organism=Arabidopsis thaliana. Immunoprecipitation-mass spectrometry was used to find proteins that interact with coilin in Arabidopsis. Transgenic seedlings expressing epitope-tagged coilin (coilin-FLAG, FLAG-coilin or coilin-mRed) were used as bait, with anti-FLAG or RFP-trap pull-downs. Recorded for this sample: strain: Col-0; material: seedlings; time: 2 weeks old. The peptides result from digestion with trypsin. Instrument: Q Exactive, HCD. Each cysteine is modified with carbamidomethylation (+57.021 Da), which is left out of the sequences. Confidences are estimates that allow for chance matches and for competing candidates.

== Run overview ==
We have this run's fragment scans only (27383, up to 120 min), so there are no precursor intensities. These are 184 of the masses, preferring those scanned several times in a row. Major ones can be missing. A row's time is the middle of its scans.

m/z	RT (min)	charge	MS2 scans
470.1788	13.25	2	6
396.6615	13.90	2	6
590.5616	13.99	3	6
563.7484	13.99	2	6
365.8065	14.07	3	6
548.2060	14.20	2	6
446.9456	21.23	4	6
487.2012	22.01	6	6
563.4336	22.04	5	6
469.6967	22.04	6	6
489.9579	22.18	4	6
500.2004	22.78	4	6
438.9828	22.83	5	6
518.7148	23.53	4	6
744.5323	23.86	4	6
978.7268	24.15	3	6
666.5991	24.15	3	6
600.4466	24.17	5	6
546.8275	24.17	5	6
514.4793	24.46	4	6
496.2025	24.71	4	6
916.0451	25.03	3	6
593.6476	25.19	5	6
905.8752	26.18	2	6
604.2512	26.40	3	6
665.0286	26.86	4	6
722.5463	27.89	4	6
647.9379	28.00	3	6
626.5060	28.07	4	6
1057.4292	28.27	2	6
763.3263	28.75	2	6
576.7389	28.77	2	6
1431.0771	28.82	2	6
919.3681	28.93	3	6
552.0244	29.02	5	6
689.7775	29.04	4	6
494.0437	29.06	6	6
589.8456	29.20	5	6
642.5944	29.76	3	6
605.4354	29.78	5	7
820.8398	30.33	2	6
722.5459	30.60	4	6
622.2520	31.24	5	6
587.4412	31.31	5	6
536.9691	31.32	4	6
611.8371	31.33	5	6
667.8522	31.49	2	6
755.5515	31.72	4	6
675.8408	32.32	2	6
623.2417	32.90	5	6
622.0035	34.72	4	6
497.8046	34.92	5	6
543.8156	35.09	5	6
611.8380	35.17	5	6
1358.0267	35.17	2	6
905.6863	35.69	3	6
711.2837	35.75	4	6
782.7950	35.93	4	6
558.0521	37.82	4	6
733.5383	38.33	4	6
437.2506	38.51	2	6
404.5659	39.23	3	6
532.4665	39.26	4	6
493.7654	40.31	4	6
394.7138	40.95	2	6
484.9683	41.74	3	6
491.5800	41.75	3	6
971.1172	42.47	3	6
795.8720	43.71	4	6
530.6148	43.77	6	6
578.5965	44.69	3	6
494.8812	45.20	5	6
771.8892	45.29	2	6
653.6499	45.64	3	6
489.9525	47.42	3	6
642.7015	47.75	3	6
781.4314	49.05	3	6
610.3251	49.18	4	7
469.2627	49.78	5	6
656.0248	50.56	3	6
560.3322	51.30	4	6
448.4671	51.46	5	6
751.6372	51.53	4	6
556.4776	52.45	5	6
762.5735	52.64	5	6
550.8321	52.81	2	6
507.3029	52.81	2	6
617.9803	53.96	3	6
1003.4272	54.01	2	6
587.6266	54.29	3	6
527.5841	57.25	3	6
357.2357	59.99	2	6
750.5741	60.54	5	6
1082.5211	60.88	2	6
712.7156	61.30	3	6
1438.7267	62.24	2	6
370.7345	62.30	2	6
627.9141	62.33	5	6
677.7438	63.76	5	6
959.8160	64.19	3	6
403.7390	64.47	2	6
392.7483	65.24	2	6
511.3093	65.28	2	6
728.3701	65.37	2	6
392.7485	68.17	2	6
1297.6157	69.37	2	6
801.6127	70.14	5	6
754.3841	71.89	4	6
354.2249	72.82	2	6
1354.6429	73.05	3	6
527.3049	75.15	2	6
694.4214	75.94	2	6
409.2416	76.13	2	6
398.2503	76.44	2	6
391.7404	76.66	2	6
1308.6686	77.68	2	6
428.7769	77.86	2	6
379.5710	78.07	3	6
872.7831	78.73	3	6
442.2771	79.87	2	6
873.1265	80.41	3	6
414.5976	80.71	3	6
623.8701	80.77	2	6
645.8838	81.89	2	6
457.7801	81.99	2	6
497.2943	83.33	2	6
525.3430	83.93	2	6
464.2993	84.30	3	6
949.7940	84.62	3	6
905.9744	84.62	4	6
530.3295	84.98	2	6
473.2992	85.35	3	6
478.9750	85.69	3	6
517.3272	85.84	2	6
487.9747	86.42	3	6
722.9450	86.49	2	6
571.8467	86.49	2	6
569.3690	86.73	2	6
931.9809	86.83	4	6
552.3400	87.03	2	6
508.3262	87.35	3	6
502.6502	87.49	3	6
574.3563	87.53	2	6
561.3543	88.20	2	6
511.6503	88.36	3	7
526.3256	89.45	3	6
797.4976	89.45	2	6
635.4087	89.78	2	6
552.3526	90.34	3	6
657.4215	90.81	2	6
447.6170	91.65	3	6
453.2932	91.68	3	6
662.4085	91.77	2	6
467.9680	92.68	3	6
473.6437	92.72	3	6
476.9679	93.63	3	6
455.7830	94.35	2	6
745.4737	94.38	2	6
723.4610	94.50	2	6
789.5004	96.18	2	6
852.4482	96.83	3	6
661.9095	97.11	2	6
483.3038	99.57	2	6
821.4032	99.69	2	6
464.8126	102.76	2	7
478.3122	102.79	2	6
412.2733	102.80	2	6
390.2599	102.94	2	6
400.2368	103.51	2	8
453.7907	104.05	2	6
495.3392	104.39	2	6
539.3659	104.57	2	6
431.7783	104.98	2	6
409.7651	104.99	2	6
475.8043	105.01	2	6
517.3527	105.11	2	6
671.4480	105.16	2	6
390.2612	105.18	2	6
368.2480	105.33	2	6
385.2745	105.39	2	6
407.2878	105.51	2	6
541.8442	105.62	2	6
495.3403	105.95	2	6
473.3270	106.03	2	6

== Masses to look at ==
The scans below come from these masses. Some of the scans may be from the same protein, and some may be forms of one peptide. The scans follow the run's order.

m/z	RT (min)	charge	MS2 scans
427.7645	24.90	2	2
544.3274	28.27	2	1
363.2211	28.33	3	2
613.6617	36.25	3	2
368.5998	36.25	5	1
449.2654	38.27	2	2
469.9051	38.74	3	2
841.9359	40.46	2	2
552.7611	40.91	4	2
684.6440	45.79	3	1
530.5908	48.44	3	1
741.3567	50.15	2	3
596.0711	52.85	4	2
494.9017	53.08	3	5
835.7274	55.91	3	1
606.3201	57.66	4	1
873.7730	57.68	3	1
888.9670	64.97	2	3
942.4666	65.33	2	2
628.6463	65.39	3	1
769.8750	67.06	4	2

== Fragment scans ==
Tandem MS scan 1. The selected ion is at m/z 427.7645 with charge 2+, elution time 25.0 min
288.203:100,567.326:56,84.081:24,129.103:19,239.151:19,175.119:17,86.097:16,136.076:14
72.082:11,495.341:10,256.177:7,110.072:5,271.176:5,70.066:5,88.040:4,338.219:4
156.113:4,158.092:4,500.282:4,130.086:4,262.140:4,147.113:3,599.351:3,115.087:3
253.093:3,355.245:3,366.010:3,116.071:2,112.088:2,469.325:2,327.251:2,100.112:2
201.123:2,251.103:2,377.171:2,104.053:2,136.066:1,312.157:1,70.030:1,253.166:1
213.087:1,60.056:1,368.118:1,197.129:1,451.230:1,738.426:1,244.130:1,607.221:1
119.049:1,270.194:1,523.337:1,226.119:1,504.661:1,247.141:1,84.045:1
Fragment matches: y1+ +R at 175.119, y2+ +I at 288.203, y4+ +PD at 500.282, y5+ +V at 599.351, b2+ +VR at 256.177, b3+ +V at 355.245, b5+ +PD at 567.326, y1-NH3+ at 158.092, y2-H2O+ at 270.194, y2-NH3+ at 271.176, y6-NH3+ at 738.426, b2-NH3+ at 239.151, b3-NH3+ at 338.219, a3+ at 327.251, internal VP at 197.129, internal PD at 213.087, internal VPD at 312.157, imm(P) at 70.066, imm(V) at 72.082, imm(L/I) at 86.097, imm(D) at 88.040, imm(R-NH3) at 112.088
Candidates:
- VRVPDIR 0.80
From: Probable 2,3-bisphosphoglycerate-independent phosphoglycerate mutase 2 (PGM2, Q9M9K1), if the peptide is right

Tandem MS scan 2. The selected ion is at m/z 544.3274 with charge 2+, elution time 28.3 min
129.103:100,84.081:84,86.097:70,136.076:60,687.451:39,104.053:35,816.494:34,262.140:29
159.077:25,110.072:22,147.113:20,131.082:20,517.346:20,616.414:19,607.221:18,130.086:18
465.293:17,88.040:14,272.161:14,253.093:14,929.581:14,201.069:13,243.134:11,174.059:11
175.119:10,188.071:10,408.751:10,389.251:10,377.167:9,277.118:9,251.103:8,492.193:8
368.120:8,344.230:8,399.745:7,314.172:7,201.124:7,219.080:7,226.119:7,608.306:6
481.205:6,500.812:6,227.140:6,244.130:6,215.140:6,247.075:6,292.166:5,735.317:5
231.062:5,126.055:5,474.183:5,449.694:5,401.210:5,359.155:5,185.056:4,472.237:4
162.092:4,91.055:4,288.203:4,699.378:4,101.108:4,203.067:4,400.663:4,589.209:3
Fragment matches: y1+ +R at 175.119, y2+ +L at 288.203, y3+ +T at 389.251, y4+ +K at 517.346, y5+ +V at 616.414, y6+ +A at 687.451, y6++ at 344.230, y7+ +E at 816.494, y7++ at 408.751, y8+ +L at 929.581, y8++ at 465.293, y9++ +A at 500.812, b2+ +SA at 159.077, b3+ +L at 272.161, b5+ +EA at 472.237, y7-H2O++ at 399.745, a2+ at 131.082, internal ALE at 314.172, imm(K-NH3) at 84.081, imm(L/I) at 86.097, imm(K) at 101.108
Candidates:
- SALEAVKTLR 0.99
From: Probable 2,3-bisphosphoglycerate-independent phosphoglycerate mutase 2 (PGM2, Q9M9K1)

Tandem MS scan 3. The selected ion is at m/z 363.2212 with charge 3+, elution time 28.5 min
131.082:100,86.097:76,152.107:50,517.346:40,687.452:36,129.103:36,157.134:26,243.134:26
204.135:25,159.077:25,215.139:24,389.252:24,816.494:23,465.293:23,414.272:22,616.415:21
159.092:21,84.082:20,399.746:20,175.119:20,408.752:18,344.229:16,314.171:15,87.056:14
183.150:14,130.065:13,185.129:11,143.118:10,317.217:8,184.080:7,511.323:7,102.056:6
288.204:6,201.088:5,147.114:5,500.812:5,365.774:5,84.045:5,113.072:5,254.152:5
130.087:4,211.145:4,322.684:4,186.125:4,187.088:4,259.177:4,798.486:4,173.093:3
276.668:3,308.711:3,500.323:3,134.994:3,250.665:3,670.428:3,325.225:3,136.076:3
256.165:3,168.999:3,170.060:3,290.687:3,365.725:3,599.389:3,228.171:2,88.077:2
Same neutral mass as scan 2, at another charge and at about the same time. The peaks in common include that scan's y4+, y5+, y6+, y6++, y7+, y7++, y8++ and y9++.
Fragment matches: y1+ +R at 175.119, y2+ +L at 288.204, y3+ +T at 389.252, y4+ +K at 517.346, y4++ at 259.177, y5+ +V at 616.415, y5++ at 308.711, y6+ +A at 687.452, y6++ at 344.229, y7+ +E at 816.494, y7++ at 408.752, y8++ +L at 465.293, y9++ +A at 500.812, b2+ +SA at 159.077, y3-H2O++ at 186.125, y4-NH3+ at 500.323, y4-NH3++ at 250.665, y5-NH3+ at 599.389, y6-NH3+ at 670.428, y7-H2O+ at 798.486, y7-H2O++ at 399.746, b3-H2O+ at 254.152, a2+ at 131.082, internal AL-CO at 157.134, internal EA-CO at 173.093, internal AL at 185.129, internal EA at 201.088, internal TL at 215.139, internal VK at 228.171, internal LE at 243.134, internal ALE at 314.171, imm(E-H2O) at 84.045, imm(K-NH3) at 84.082, imm(L/I) at 86.097, imm(E) at 102.056
Candidates:
- SALEAVKTLR 0.99
From: Probable 2,3-bisphosphoglycerate-independent phosphoglycerate mutase 2 (PGM2, Q9M9K1)

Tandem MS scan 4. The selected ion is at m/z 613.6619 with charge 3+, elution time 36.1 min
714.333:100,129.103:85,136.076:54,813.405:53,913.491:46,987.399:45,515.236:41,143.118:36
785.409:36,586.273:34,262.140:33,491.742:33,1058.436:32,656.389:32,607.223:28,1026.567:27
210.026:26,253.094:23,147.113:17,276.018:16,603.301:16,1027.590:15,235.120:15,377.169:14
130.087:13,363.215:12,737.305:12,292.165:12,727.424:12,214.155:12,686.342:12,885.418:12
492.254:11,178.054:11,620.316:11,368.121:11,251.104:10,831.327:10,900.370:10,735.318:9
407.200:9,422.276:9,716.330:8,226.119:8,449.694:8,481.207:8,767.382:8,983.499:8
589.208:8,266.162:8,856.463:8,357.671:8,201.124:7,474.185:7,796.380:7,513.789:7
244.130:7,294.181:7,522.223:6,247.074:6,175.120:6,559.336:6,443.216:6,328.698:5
Fragment matches: y1+ +K at 147.113, y2+ +F at 294.181, y3+ +K at 422.276, y4+ +H at 559.336, y5+ +P at 656.389, y5++ at 328.698, y6+ +A at 727.424, y7+ +E at 856.463, y8+ +G at 913.491, y9+ +L at 1026.567, y9++ at 513.789, b4+ at 515.236, b5+ +A at 586.273, b6+ +Q at 714.333, b6++ at 357.671, b7+ +V at 813.405, b7++ at 407.200, b9+ +LG at 983.499, b9++ at 492.254, y1-H2O+ at 129.103, y1-NH3+ at 130.087, b7-NH3+ at 796.380, a7+ at 785.409, internal PHK at 363.215
Candidates:
- RGWDAQVLGEAPHKFK 0.99
From: Probable 2,3-bisphosphoglycerate-independent phosphoglycerate mutase 2 (PGM2, Q9M9K1) (or a close relative)

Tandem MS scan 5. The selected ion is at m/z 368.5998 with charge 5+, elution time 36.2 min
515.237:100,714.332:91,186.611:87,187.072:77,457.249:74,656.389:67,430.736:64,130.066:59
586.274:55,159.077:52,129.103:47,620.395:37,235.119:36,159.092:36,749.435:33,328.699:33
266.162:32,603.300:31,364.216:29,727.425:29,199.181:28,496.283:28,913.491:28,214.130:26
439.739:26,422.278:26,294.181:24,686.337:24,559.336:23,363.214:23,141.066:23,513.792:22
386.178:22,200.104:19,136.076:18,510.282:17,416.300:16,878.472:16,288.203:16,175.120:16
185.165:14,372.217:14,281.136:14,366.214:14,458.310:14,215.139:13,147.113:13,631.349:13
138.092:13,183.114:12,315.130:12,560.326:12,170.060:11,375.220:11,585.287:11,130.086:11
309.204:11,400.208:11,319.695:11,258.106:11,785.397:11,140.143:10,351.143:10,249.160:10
Same neutral mass as scan 4, at another charge and at about the same time. Shared peaks include scan 4's y2+, y3+, y4+, y5+, y5++, y6+, y8+ and y9++.
Fragment matches: y1+ +K at 147.113, y2+ +F at 294.181, y3+ +K at 422.278, y4+ +H at 559.336, y5+ +P at 656.389, y5++ at 328.699, y6+ +A at 727.425, y6++ at 364.216, y8+ +GE at 913.491, y8++ at 457.249, y9++ +L at 513.792, b2+ +RG at 214.130, b3+ +W at 400.208, b4+ +D at 515.237, b5+ +A at 586.274, b6+ +Q at 714.332, y1-H2O+ at 129.103, y1-NH3+ at 130.086, a3+ at 372.217, a6+ at 686.337, internal DAQ at 315.130, internal PHK at 363.214, internal PHKF at 510.282, imm(W) at 159.092
Candidates:
- RGWDAQVLGEAPHKFK 0.99
From: Probable 2,3-bisphosphoglycerate-independent phosphoglycerate mutase 2 (PGM2, Q9M9K1) (or a close relative)

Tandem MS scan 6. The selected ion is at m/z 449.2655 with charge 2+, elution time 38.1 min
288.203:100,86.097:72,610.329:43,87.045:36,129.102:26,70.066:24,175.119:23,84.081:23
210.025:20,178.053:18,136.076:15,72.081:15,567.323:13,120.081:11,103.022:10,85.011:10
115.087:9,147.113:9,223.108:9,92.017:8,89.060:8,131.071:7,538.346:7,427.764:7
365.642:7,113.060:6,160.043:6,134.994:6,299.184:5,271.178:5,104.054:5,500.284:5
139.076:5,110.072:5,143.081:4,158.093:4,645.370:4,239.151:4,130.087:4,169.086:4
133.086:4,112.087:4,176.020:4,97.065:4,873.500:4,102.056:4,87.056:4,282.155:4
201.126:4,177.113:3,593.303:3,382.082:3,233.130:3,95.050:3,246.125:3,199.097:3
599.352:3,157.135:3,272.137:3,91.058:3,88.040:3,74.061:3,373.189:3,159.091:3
Fragment matches: y1+ +R at 175.119, y2+ +I at 288.203, y4+ +PD at 500.284, y5+ +V at 599.352, b1+ +(carb)-V at 143.081, b2+ +R at 299.184, b5+ +VPD at 610.329, y1-NH3+ at 158.093, y2-NH3+ at 271.178, b2-NH3+ at 282.155, b4-H2O++ at 239.151, b5-NH3+ at 593.303, a1+ at 115.087, imm(P) at 70.066, imm(V) at 72.081, imm(L/I) at 86.097, imm(D) at 88.040, imm(R-NH3) at 112.087
Candidates:
- (carb)-VRVPDIR 0.80
From: Probable 2,3-bisphosphoglycerate-independent phosphoglycerate mutase 2 (PGM2, Q9M9K1), if the peptide is right

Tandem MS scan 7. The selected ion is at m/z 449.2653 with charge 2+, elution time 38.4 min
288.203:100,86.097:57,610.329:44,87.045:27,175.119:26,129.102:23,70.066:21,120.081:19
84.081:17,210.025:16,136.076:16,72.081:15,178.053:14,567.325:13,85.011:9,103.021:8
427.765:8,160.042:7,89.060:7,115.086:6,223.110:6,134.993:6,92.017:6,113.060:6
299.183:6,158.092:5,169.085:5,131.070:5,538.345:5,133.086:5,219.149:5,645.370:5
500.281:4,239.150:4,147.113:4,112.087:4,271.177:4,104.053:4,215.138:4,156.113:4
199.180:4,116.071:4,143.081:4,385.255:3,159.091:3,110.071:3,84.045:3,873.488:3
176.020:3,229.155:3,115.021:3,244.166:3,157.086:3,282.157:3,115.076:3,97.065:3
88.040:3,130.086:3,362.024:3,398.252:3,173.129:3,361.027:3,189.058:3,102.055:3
Fragment matches: y1+ +R at 175.119, y2+ +I at 288.203, y4+ +PD at 500.281, b1+ +(carb)-V at 143.081, b2+ +R at 299.183, b3+ +V at 398.252, b5+ +PD at 610.329, y1-NH3+ at 158.092, y2-NH3+ at 271.177, b2-NH3+ at 282.157, b4-H2O++ at 239.150, a1+ at 115.086, imm(P) at 70.066, imm(V) at 72.081, imm(L/I) at 86.097, imm(D) at 88.040, imm(R-NH3) at 112.087
Candidates:
- (carb)-VRVPDIR 0.80
From: Probable 2,3-bisphosphoglycerate-independent phosphoglycerate mutase 2 (PGM2, Q9M9K1), if the peptide is right

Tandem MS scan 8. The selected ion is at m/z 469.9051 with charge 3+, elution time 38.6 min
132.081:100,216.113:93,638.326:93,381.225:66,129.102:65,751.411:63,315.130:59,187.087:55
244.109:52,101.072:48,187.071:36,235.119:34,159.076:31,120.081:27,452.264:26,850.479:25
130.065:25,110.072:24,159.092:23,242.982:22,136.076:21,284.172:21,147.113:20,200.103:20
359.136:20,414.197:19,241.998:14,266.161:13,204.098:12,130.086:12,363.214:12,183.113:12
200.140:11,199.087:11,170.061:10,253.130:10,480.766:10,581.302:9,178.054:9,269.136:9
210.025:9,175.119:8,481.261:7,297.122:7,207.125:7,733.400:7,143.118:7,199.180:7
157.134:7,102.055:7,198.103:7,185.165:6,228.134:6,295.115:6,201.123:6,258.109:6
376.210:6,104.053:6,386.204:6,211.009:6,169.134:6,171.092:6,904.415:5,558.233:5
Fragment matches: y1+ +K at 147.113, y2+ +H at 284.172, y3+ +P at 381.225, y4+ +A at 452.264, y5+ +E at 581.302, y6+ +G at 638.326, y7+ +L at 751.411, y7++ at 376.210, y8+ +V at 850.479, b2+ +GW at 244.109, b3+ +D at 359.136, b5+ +AQ at 558.233, y1-H2O+ at 129.102, y1-NH3+ at 130.086, y2-H2O+ at 266.161, y3-H2O+ at 363.214, y7-H2O+ at 733.400, y9-H2O++ at 480.766, y9-NH3++ at 481.261, a2+ at 216.113, internal DA-CO at 159.076, internal DA at 187.071, internal AQ at 200.103, internal QV-CO at 200.140, internal PH-CO at 207.125, internal QV at 228.134, internal PH at 235.119, internal GEA at 258.109, internal DAQ at 315.130, internal DAQV at 414.197, imm(Q) at 101.072, imm(E) at 102.055, imm(H) at 110.072, imm(W) at 159.092
Candidates:
- GWDAQVLGEAPHK 0.99
From: Probable 2,3-bisphosphoglycerate-independent phosphoglycerate mutase 2 (PGM2, Q9M9K1) (or a close relative)

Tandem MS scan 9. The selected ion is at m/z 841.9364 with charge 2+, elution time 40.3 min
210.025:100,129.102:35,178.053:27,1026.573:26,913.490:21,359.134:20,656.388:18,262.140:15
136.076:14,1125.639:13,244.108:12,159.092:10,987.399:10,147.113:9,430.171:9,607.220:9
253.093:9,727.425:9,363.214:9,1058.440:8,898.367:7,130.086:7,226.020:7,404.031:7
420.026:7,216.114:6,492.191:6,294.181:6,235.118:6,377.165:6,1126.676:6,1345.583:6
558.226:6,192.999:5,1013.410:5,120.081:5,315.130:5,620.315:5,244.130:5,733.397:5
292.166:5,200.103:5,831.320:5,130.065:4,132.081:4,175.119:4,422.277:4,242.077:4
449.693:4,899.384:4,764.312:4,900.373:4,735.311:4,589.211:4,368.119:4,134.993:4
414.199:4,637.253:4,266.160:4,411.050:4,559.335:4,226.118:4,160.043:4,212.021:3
Against scan 5, the neutral mass is about 156.10 Da lighter. The peaks in common include scan 5's y1+, y2+, y3+, y4+, y5+, y6+ and y8+. Moved by the same mass: scan 5's b3+ to 244.108 (b2+ here), b4+ to 359.134 (b3+ here), b5+ to 430.171 (b4+ here), b6+ to 558.226 (b5+ here).
Fragment matches: y1+ +K at 147.113, y2+ +F at 294.181, y3+ +K at 422.277, y4+ +H at 559.335, y5+ +P at 656.388, y6+ +A at 727.425, y8+ +GE at 913.490, y9+ +L at 1026.573, y10+ +V at 1125.639, b2+ +GW at 244.108, b3+ +D at 359.134, b4+ +A at 430.171, b5+ +Q at 558.226, y1-H2O+ at 129.102, y1-NH3+ at 130.086, a2+ at 216.114, internal DAQ at 315.130, internal PHK at 363.214, internal DAQV at 414.199, imm(F) at 120.081, imm(W) at 159.092
Candidates:
- GWDAQVLGEAPHKFK 0.99
From: Probable 2,3-bisphosphoglycerate-independent phosphoglycerate mutase 2 (PGM2, Q9M9K1) (or a close relative)

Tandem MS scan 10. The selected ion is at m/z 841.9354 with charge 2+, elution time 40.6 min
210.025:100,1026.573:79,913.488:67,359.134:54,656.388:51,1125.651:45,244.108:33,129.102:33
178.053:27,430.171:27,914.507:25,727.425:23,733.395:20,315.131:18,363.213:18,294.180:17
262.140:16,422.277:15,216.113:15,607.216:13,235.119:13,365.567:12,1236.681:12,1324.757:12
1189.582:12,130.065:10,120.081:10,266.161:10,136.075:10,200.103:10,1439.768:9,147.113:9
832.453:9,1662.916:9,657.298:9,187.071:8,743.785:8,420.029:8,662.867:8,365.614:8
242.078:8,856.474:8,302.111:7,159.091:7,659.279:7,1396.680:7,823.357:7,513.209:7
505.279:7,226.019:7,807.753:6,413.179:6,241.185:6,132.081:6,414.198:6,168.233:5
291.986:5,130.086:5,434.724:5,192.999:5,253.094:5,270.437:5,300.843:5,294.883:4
Same precursor as scan 9 and at about the same time. The peaks in common include scan 9's y1+, y2+, y3+, y5+, y6+, y8+, y9+ and y10+.
Fragment matches: y1+ +K at 147.113, y2+ +F at 294.180, y3+ +K at 422.277, y5+ +PH at 656.388, y6+ +A at 727.425, y7+ +E at 856.474, y8+ +G at 913.488, y9+ +L at 1026.573, y10+ +V at 1125.651, y12++ +AQ at 662.867, y13+ +D at 1439.768, b2+ +GW at 244.108, b3+ +D at 359.134, b4+ +A at 430.171, b6+ +QV at 657.298, y1-H2O+ at 129.102, y1-NH3+ at 130.086, y9-NH3++ at 505.279, y11-NH3+ at 1236.681, a2+ at 216.113, internal DA at 187.071, internal AQ at 200.103, internal PH at 235.119, internal HK at 266.161, internal WD at 302.111, internal DAQ at 315.131, internal PHK at 363.213, internal DAQV at 414.198, imm(F) at 120.081, imm(W) at 159.091
Candidates:
- GWDAQVLGEAPHKFK 0.99
From: Probable 2,3-bisphosphoglycerate-independent phosphoglycerate mutase 2 (PGM2, Q9M9K1) (or a close relative)

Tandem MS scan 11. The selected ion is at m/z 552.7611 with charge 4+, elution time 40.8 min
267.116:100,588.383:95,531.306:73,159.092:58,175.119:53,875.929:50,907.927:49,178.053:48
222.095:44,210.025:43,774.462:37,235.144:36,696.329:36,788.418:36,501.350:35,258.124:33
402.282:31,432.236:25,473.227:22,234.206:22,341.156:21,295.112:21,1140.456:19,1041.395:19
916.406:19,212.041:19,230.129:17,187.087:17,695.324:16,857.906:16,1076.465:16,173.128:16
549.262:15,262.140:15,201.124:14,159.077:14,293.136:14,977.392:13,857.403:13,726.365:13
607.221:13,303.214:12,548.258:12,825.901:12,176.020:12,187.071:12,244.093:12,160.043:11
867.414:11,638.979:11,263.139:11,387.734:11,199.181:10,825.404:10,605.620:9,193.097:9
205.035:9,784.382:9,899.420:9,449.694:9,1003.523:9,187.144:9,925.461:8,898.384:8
Fragment matches: y1+ +R at 175.119, y2+ +K at 303.214, y3+ +V at 402.282, y4+ +V at 501.350, y5+ +S at 588.383, y6+ +W at 774.462, y6++ at 387.734, y8+ +ND at 1003.523, y13++ at 857.403, y14++ +T at 907.927, y14+++ at 605.620, b2+ +MY at 295.112, y13-CH4SO++ at 825.404, y14-CH4SO++ at 875.929, y14-NH3++ at 899.420, a2+ at 267.116, prec-H2O++++ at 548.258, imm(W) at 159.092, y13-CH4SO++ iso1 at 825.901, y13++ iso1 at 857.906
Candidates:
- MYVTM(ox)DRYENDWSVVKR 0.99
From: Probable 2,3-bisphosphoglycerate-independent phosphoglycerate mutase 2 (PGM2, Q9M9K1)

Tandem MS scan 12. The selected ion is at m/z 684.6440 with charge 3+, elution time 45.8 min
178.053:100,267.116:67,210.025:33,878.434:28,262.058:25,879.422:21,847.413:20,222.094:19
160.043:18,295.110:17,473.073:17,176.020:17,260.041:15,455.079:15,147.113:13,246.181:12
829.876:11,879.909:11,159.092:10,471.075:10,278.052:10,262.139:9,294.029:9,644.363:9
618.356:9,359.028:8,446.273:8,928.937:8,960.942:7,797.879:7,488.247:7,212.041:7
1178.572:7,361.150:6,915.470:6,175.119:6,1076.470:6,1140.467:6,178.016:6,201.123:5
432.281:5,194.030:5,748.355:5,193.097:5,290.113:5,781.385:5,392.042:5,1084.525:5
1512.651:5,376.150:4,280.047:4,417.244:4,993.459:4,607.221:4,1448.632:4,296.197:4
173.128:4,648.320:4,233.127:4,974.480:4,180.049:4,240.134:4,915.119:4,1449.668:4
Compared with scan 11, the neutral mass is about 156.11 Da lighter. Shared peaks include that scan's b2+. Shifted by that mass, divided by the ion's charge: scan 11's y2+ to 147.113 (y1+ here), y3+ to 246.181 (y2+ here), y5+ to 432.281 (y4+ here), y6+ to 618.356 (y5+ here), y14++ to 829.876 (y13++ here).
Fragment matches: y1+ +K at 147.113, y2+ +V at 246.181, y3++ +V at 173.128, y4+ +S at 432.281, y5+ +W at 618.356, y10++ at 648.320, y13++ +TM(ox)D at 829.876, y15++ +YV at 960.942, b2+ +MY at 295.110, y13-CH4SO++ at 797.879, y15-CH4SO++ at 928.937, a2+ at 267.116, imm(W) at 159.092
Candidates:
- MYVTM(ox)DRYENDWSVVK 0.99
From: Probable 2,3-bisphosphoglycerate-independent phosphoglycerate mutase 2 (PGM2, Q9M9K1)

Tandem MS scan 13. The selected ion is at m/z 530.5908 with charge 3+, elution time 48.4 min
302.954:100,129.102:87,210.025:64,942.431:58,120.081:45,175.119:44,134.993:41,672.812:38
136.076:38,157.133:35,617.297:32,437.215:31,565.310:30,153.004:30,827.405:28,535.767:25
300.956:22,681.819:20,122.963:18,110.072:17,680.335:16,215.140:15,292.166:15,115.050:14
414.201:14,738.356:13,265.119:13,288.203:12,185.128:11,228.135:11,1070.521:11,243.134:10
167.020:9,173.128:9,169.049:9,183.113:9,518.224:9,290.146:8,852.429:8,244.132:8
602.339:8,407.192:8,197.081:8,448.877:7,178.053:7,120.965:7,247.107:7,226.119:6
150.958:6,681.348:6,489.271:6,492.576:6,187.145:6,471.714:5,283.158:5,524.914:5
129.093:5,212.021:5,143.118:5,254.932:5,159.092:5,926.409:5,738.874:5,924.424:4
Fragment matches: y1+ +R at 175.119, y2+ +D at 290.146, y3+ +F at 437.215, y4+ +K at 565.310, y4++ at 283.158, y5+ +D at 680.335, y6+ +F at 827.405, y6++ at 414.201, y7+ +D at 942.431, y7++ at 471.714, y8+ +K at 1070.521, y8++ at 535.767, y9++ +Y at 617.297, y10++ +E at 681.819, y11++ +L at 738.356, y11+++ at 492.576, b1+ +(carb)-A at 115.050, b2+ +L at 228.135, y7-H2O+ at 924.424, y10-H2O++ at 672.812, prec-NH3+++ at 524.914, internal LE-CO at 215.140, internal LE at 243.134, internal YK at 292.166, internal YKD at 407.192, imm(F) at 120.081, imm(Y) at 136.076
Candidates:
- (carb)-ALEYKDFDKFDR 0.90
From: Probable 2,3-bisphosphoglycerate-independent phosphoglycerate mutase 2 (PGM2, Q9M9K1)

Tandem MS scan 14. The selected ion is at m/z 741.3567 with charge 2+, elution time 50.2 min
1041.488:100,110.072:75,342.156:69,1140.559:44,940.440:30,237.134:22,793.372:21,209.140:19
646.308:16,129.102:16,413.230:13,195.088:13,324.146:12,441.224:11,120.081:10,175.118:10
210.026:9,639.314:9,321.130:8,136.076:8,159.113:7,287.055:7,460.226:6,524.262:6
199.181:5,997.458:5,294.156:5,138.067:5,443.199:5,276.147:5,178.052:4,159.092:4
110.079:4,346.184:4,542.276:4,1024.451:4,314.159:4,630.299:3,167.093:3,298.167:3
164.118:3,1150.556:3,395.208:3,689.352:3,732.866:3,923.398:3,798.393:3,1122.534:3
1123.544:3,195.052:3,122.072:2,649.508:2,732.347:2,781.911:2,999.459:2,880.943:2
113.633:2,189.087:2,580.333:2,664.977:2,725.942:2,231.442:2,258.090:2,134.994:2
Fragment matches: y1+ +R at 175.118, y3+ +GN at 346.184, y4+ +N at 460.226, y5+ +W at 646.308, y6+ +F at 793.372, y7+ +F at 940.440, y8+ +T at 1041.488, y9+ +V at 1140.559, y10++ +H at 639.314, b3+ +FGH at 342.156, b4+ +V at 441.224, b5+ +T at 542.276, b6+ +F at 689.352, y4-NH3+ at 443.199, y8-NH3+ at 1024.451, y9-H2O+ at 1122.534, y9-NH3+ at 1123.544, y10-H2O++ at 630.299, b3-H2O+ at 324.146, b5-H2O+ at 524.262, a3+ at 314.159, a4+ at 413.230, prec-H2O++ at 732.347, internal GH-CO at 167.093, internal GH at 195.088, internal HV-CO at 209.140, internal HV at 237.134, internal GHV at 294.156, imm(H) at 110.072, imm(F) at 120.081, imm(W) at 159.092
Candidates:
- FGHVTFFWNGNR 0.99
From: Probable 2,3-bisphosphoglycerate-independent phosphoglycerate mutase 2 (PGM2, Q9M9K1) (or a close relative)

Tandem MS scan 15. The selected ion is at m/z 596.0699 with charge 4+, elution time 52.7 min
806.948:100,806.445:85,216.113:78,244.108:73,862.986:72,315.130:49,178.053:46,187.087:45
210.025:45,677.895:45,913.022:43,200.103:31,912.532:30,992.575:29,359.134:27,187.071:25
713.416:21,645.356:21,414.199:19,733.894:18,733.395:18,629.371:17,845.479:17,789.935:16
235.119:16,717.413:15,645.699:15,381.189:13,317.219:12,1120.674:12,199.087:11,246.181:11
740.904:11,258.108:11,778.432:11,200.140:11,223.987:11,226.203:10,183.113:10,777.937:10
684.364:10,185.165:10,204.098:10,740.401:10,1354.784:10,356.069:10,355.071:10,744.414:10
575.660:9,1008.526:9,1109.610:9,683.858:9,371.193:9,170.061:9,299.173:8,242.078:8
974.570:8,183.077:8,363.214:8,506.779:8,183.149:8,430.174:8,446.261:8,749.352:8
Compared with scan 9, this peptide measures about 698.39 Da heavier. Shared peaks include scan 9's b2+, b3+ and b4+. Shifted by that mass: that scan's y2+ to 992.575 (y9+ here), y3+ to 1120.674 (y10+ here), y5+ to 1354.784 (y12+ here).
Fragment matches: y2+ +VK at 246.181, y3+ +A at 317.219, y4+ +E at 446.261, y7+ +SAL at 717.413, y9+ +FK at 992.575, y10+ +K at 1120.674, y11++ +H at 629.371, y12+ +P at 1354.784, y12++ at 677.895, y13++ +A at 713.416, y14++ +E at 777.937, y15++ +G at 806.445, y16++ +L at 862.986, y16+++ at 575.660, y17++ +V at 912.532, b2+ +GW at 244.108, b3+ +D at 359.134, b4+ +A at 430.174, y9-H2O+ at 974.570, a2+ at 216.113, internal DA at 187.071, internal AQ at 200.103, internal PH at 235.119, internal GEA at 258.108, internal AQV at 299.173, internal DAQ at 315.130, internal PHK at 363.214, internal LGEA at 371.193, internal DAQV at 414.199, y14++ iso1 at 778.432, y15++ iso1 at 806.948
Candidates:
- GWDAQVLGEAPHKFKSALEAVK 0.99
From: Probable 2,3-bisphosphoglycerate-independent phosphoglycerate mutase 2 (PGM2, Q9M9K1)

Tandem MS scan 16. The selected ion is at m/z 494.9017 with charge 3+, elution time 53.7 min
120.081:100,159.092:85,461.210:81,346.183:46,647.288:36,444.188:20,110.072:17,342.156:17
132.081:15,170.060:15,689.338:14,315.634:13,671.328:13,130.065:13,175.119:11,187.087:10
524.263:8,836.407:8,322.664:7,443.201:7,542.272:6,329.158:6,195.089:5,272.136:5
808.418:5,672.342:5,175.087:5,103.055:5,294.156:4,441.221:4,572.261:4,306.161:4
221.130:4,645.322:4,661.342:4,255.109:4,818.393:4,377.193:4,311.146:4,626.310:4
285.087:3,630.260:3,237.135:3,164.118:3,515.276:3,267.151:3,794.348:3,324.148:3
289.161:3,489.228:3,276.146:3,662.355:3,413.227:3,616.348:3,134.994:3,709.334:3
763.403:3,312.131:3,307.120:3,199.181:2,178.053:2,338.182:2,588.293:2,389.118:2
Against scan 14, this peptide measures about 0.98 Da heavier. The peaks in common include that scan's b3+, b4+, b5+, b6+, y1+ and y3+. Moved by the same mass: scan 14's y4+ to 461.210, y5+ to 647.288.
Fragment matches: y1+ +R at 175.119, y2+ +N at 289.161, y3+ +G at 346.183, y4+ +N(deam) at 461.210, y5+ +W at 647.288, y5++ at 324.148, b3+ +FGH at 342.156, b4+ +V at 441.221, b5+ +T at 542.272, b6+ +F at 689.338, b7+ +F at 836.407, y2-NH3+ at 272.136, y3-NH3+ at 329.158, y4-H2O+ at 443.201, y4-NH3+ at 444.188, y5-NH3+ at 630.260, y5-NH3++ at 315.634, b2-H2O+ at 187.087, b5-H2O+ at 524.263, b6-H2O+ at 671.328, b7-H2O+ at 818.393, a4+ at 413.227, a6+ at 661.342, a7+ at 808.418, prec-NH3+++ at 489.228, internal GH at 195.089, internal HV at 237.135, internal GHV at 294.156, internal HVT at 338.182, imm(H) at 110.072, imm(F) at 120.081, imm(W) at 159.092
Candidates:
- FGHVTFFWN(deam)GNR 0.99
From: Probable 2,3-bisphosphoglycerate-independent phosphoglycerate mutase 2 (PGM2, Q9M9K1) (or a close relative)

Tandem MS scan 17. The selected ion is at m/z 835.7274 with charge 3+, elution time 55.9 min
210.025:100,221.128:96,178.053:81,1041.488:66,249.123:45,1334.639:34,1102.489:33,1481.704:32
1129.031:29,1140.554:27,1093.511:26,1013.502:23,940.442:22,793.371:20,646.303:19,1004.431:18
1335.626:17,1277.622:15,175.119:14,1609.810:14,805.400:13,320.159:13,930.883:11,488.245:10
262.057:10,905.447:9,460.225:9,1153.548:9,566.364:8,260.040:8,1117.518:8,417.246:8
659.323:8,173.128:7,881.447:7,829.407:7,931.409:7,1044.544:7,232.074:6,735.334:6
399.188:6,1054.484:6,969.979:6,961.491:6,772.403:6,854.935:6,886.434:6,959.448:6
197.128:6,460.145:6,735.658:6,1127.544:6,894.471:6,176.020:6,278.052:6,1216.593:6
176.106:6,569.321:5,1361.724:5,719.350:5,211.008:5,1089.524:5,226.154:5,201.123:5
Relative to scan 14, this peptide measures about 1023.46 Da heavier. Recurring here: that scan's y1+, y4+, y5+, y6+, y7+, y8+ and y9+.
Fragment matches: y1+ +R at 175.119, y4+ +NGN at 460.225, y5+ +W at 646.303, y6+ +F at 793.371, y7+ +F at 940.442, y8+ +T at 1041.488, y9+ +V at 1140.554, y10+ +H at 1277.622, y11+ +G at 1334.639, y12+ +F at 1481.704, y13+ +K at 1609.810, y13++ at 805.400, y14++ +V at 854.935, y16++ +ET at 969.979, y17++ +S at 1013.502, y18++ +C at 1093.511, y19++ +A at 1129.031, b2+ +TF at 249.123, b3+ +A at 320.159, a2+ at 221.128, internal TV-CO at 173.128, internal TV at 201.123, internal AC at 232.074
Candidates:
- TFACSETVKFGHVTFFWNGNR 0.99
From: Probable 2,3-bisphosphoglycerate-independent phosphoglycerate mutase 2 (PGM2, Q9M9K1) (or a close relative)

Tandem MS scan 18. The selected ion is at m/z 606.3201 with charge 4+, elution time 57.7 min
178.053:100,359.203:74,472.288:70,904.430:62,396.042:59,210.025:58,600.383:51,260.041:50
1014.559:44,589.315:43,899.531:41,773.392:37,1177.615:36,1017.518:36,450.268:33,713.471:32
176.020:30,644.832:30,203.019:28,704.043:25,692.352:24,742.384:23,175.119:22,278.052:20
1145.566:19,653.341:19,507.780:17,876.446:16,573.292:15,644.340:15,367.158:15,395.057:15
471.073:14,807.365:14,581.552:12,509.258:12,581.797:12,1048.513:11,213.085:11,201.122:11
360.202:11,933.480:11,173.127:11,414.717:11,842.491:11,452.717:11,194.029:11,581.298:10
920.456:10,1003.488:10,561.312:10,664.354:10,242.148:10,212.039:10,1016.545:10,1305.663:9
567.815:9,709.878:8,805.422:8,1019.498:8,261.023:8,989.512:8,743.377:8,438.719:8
Fragment matches: y1+ +R at 175.119, y3+ +PS at 359.203, y4+ +L at 472.288, y5+ +K at 600.383, y6+ +L at 713.471, y8+ +GE at 899.531, y8++ at 450.268, y9+ +D at 1014.559, y9++ at 507.780, y10+ +Y at 1177.615, y10++ at 589.315, y11+ +Q at 1305.663, y11++ at 653.341, y12++ +L at 709.878, y18+++ at 704.043, y19+++ +D at 742.384, b9+ at 1003.488, y11-H2O++ at 644.340, y11-NH3++ at 644.832, internal PD at 213.085, internal LQ at 242.148
Candidates:
- VPDIRYAGMLQYDGELKLPSR selected as M+1 0.99
From: Probable 2,3-bisphosphoglycerate-independent phosphoglycerate mutase 2 (PGM2, Q9M9K1)

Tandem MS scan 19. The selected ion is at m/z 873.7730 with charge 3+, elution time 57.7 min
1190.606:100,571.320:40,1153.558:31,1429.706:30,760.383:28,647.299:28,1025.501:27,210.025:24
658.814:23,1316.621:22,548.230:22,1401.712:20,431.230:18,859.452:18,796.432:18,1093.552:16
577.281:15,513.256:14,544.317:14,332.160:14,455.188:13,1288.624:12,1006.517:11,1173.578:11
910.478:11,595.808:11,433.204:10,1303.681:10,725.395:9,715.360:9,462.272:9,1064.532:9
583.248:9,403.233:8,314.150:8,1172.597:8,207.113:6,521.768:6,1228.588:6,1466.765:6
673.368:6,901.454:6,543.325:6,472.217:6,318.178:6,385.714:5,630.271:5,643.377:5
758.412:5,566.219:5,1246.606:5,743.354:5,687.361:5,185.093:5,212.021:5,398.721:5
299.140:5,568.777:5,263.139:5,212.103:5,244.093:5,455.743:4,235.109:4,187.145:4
Fragment matches: y3+ +NGK at 318.178, y4+ +D at 433.204, y5+ +D at 548.230, y6+ +V at 647.299, y7+ +I at 760.383, y8+ +V at 859.452, y9+ +F at 1006.517, y10+ +S at 1093.552, y11+ +P at 1190.606, y11++ at 595.808, y12+ +L at 1303.681, y13+ +Y at 1466.765, b5+ at 571.320, b7+ +PG at 725.395, b8+ +A at 796.432, b8++ at 398.721, b9+ +N at 910.478, b9++ at 455.743, b10+ +D at 1025.501, b10++ at 513.256, b11+ +Q at 1153.558, b11++ at 577.281, b12+ +Y at 1316.621, b12++ at 658.814, b13+ +L at 1429.706, b13++ at 715.360, y6-NH3+ at 630.271, y7-NH3+ at 743.354, y11-H2O+ at 1172.597, y11-NH3+ at 1173.578, b11-NH3++ at 568.777, b23-NH3++ at 1228.588, a2+ at 187.145, a5+ at 543.325, a12+ at 1288.624, a13+ at 1401.712, internal PS at 185.093, internal SF-CO at 207.113, internal SF at 235.109, internal DQ at 244.093, internal PSF-H2O at 314.150, internal PSF at 332.160, internal PSFV at 431.230, internal PGAND at 455.188, internal PSFVI at 544.317, internal PGANDQ at 583.248, internal PSFVIV at 643.377
Candidates:
- TLRAEPGANDQYLPSFVIVDDNGK 0.99
From: Probable 2,3-bisphosphoglycerate-independent phosphoglycerate mutase 2 (PGM2, Q9M9K1)

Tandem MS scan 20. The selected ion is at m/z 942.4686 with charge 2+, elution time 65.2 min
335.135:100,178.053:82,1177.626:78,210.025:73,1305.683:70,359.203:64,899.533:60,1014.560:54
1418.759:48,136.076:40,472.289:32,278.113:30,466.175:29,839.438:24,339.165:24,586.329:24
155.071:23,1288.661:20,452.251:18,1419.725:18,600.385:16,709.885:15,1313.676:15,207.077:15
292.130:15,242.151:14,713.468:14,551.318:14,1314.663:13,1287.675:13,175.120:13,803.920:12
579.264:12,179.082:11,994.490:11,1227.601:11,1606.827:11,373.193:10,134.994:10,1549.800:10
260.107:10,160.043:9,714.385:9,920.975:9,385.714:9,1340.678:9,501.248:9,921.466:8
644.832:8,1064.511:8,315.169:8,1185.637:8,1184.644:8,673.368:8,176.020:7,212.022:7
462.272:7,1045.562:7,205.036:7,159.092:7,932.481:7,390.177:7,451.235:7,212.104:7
Fragment matches: y1+ +R at 175.120, y3+ +PS at 359.203, y4+ +L at 472.289, y5+ +K at 600.385, y6+ +L at 713.468, y8+ +GE at 899.533, y9+ +D at 1014.560, y10+ +Y at 1177.626, y11+ +Q at 1305.683, y12+ +L at 1418.759, y12++ at 709.885, y13+ +M at 1549.800, y14+ +G at 1606.827, y14++ at 803.920, y15++ +A at 839.438, b1+ +(carb)-Y at 207.077, b2+ +A at 278.113, b3+ +G at 335.135, b4+ +M at 466.175, b5+ +L at 579.264, y11-H2O+ at 1287.675, y11-NH3+ at 1288.661, y11-NH3++ at 644.832, b2-H2O+ at 260.107, a1+ at 179.082, internal LQ at 242.151, internal QY at 292.130, internal MLQ at 373.193, imm(Y) at 136.076
Candidates:
- (carb)-YAGMLQYDGELKLPSR 0.90
From: Probable 2,3-bisphosphoglycerate-independent phosphoglycerate mutase 2 (PGM2, Q9M9K1) (or a close relative)

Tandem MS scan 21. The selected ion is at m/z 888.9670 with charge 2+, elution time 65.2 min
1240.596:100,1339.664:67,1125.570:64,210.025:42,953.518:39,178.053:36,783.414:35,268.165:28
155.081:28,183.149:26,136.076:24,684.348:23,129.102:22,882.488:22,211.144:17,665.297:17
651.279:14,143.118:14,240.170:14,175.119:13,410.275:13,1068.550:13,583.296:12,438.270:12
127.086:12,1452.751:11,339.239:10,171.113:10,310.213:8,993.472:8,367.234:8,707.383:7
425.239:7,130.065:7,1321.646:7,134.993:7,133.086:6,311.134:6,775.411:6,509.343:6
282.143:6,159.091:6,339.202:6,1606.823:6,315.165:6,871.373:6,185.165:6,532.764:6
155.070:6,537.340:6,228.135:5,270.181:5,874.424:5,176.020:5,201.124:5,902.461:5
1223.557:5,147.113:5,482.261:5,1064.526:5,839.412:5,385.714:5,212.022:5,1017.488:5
Fragment matches: y1+ +R at 175.119, y4+ +FNF at 583.296, y5+ +T at 684.348, y6+ +V at 783.414, y7+ +V at 882.488, y8+ +A at 953.518, y9+ +D at 1068.550, y10+ +G at 1125.570, y11+ +D at 1240.596, y12+ +V at 1339.664, y13+ +I at 1452.751, y14++ +P at 775.411, y15+ +G at 1606.823, b2+ +AV at 171.113, b3+ +G at 228.135, b5+ +PI at 438.270, b6+ +V at 537.340, y12-H2O+ at 1321.646, a2+ at 143.118, a5+ at 410.275, a6+ at 509.343, internal GP-CO at 127.086, internal GP at 155.081, internal PI-CO at 183.149, internal VT at 201.124, internal PI at 211.144, internal GPI at 268.165, internal AVV at 270.181, internal PIV at 310.213, internal VGPI at 367.234, internal PIVD at 425.239, internal PIVDG at 482.261
Candidates:
- AVGPIVDGDAVVTFNFR 0.99
From: Probable 2,3-bisphosphoglycerate-independent phosphoglycerate mutase 2 (PGM2, Q9M9K1) (or a close relative)

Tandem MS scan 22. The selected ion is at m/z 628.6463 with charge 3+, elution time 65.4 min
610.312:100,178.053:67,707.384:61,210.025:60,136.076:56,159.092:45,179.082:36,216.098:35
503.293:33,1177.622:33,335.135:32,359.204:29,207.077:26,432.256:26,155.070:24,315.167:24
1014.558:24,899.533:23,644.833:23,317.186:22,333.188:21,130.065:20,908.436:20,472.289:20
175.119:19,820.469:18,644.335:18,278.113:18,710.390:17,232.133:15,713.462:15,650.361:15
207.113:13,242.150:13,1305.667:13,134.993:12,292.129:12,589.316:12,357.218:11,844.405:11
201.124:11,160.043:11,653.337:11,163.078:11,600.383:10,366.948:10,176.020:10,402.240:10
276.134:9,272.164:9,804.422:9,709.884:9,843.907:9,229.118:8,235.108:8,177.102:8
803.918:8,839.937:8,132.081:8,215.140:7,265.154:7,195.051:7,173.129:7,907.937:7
Same neutral mass as scan 20, at another charge and at about the same time. Recurring here: that scan's y5+, y6+, y8+, y9+, y10+, y11+, y12++ and y14++.
Fragment matches: y1+ +R at 175.119, y3+ +PS at 359.204, y4+ +L at 472.289, y5+ +K at 600.383, y6+ +L at 713.462, y8+ +GE at 899.533, y9+ +D at 1014.558, y10+ +Y at 1177.622, y10++ at 589.316, y11+ +Q at 1305.667, y11++ at 653.337, y12++ +L at 709.884, y14++ +GM at 803.918, b1+ +(carb)-Y at 207.077, b2+ +A at 278.113, b3+ +G at 335.135, y11-H2O++ at 644.335, y11-NH3++ at 644.833, a1+ at 179.082, imm(Y) at 136.076, y14++ iso1 at 804.422
Candidates:
- (carb)-YAGMLQYDGELKLPSR 0.85
From: Probable 2,3-bisphosphoglycerate-independent phosphoglycerate mutase 2 (PGM2, Q9M9K1) (or a close relative)

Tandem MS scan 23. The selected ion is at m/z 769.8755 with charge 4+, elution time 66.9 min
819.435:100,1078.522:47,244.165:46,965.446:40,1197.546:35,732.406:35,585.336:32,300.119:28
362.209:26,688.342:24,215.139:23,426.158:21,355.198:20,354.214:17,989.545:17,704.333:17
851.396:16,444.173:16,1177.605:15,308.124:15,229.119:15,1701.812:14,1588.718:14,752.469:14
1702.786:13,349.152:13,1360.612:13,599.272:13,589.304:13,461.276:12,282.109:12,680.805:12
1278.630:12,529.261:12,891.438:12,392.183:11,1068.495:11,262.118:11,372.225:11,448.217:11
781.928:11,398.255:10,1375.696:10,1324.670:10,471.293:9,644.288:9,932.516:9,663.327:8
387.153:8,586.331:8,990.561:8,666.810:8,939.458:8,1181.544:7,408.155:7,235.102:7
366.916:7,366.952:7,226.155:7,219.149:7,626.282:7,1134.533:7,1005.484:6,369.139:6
Fragment matches: y2+ +PK at 244.165, y3+ +Q at 372.225, y4+ +V at 471.293, y5+ +N at 585.336, y6+ +F at 732.406, y7+ +S at 819.435, y8+ +I at 932.516, y9+ +G at 989.545, y12+ +SDS at 1278.630, y13+ +P at 1375.696, y13++ at 688.342, b3+ +SGY at 308.124, b8+ at 939.458, b9+ +E at 1068.495, b10+ +E at 1197.546, b10++ at 599.272, b11+ +Y at 1360.612, b11++ at 680.805, b13+ +VE at 1588.718, b14+ +I at 1701.812, b14++ at 851.396, y2-H2O+ at 226.155, y3-H2O+ at 354.214, y3-NH3+ at 355.198, internal VE at 229.119, internal FN at 262.118, internal PSD-H2O at 282.109, internal PSD at 300.119, internal SFN at 349.152, internal PSDS at 387.153, internal EYV at 392.183, internal PSDSG at 444.173, internal SFNV at 448.217
Candidates:
- SGYFNEKLEEYVEIPSDSGISFNVQPK 0.99
From: Probable 2,3-bisphosphoglycerate-independent phosphoglycerate mutase 2 (PGM2, Q9M9K1) (or a close relative)

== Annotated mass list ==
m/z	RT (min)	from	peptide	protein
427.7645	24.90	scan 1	VRVPDIR (uncertain)	PGM2, if the peptide is right
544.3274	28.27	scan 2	SALEAVKTLR	PGM2
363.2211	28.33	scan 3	SALEAVKTLR	PGM2
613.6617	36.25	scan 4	RGWDAQVLGEAPHKFK	PGM2 (or a close relative)
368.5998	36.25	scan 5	RGWDAQVLGEAPHKFK	PGM2 (or a close relative)
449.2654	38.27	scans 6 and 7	(carb)-VRVPDIR (uncertain)	PGM2, if the peptide is right
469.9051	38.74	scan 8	GWDAQVLGEAPHK	PGM2 (or a close relative)
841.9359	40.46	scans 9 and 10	GWDAQVLGEAPHKFK	PGM2 (or a close relative)
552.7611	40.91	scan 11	MYVTM(ox)DRYENDWSVVKR	PGM2
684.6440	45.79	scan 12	MYVTM(ox)DRYENDWSVVK	PGM2
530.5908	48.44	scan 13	(carb)-ALEYKDFDKFDR	PGM2
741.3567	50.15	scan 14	FGHVTFFWNGNR	PGM2 (or a close relative)
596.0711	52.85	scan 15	GWDAQVLGEAPHKFKSALEAVK	PGM2
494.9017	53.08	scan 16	FGHVTFFWN(deam)GNR	PGM2 (or a close relative)
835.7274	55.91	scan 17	TFACSETVKFGHVTFFWNGNR	PGM2 (or a close relative)
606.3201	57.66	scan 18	VPDIRYAGMLQYDGELKLPSR selected as M+1	PGM2
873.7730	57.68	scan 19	TLRAEPGANDQYLPSFVIVDDNGK	PGM2
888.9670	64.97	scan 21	AVGPIVDGDAVVTFNFR	PGM2 (or a close relative)
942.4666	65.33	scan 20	(carb)-YAGMLQYDGELKLPSR	PGM2 (or a close relative)
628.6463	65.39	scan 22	(carb)-YAGMLQYDGELKLPSR	PGM2 (or a close relative)
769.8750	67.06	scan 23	SGYFNEKLEEYVEIPSDSGISFNVQPK	PGM2 (or a close relative)

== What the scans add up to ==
- Scans 2, 3, 4, 5, 8, 9, 10, 11, 12, 13, 14, 15, 16, 17, 18, 19, 20, 21, 22 and 23: 15 peptides of Probable 2,3-bisphosphoglycerate-independent phosphoglycerate mutase 2 (PGM2, Q9M9K1). These scans cover residues 208-287, 297-308, 311-331 and 354-401 of its 560 residues. 8 of the peptides could also come from a close relative. Scans 1, 6 and 7 may belong here too.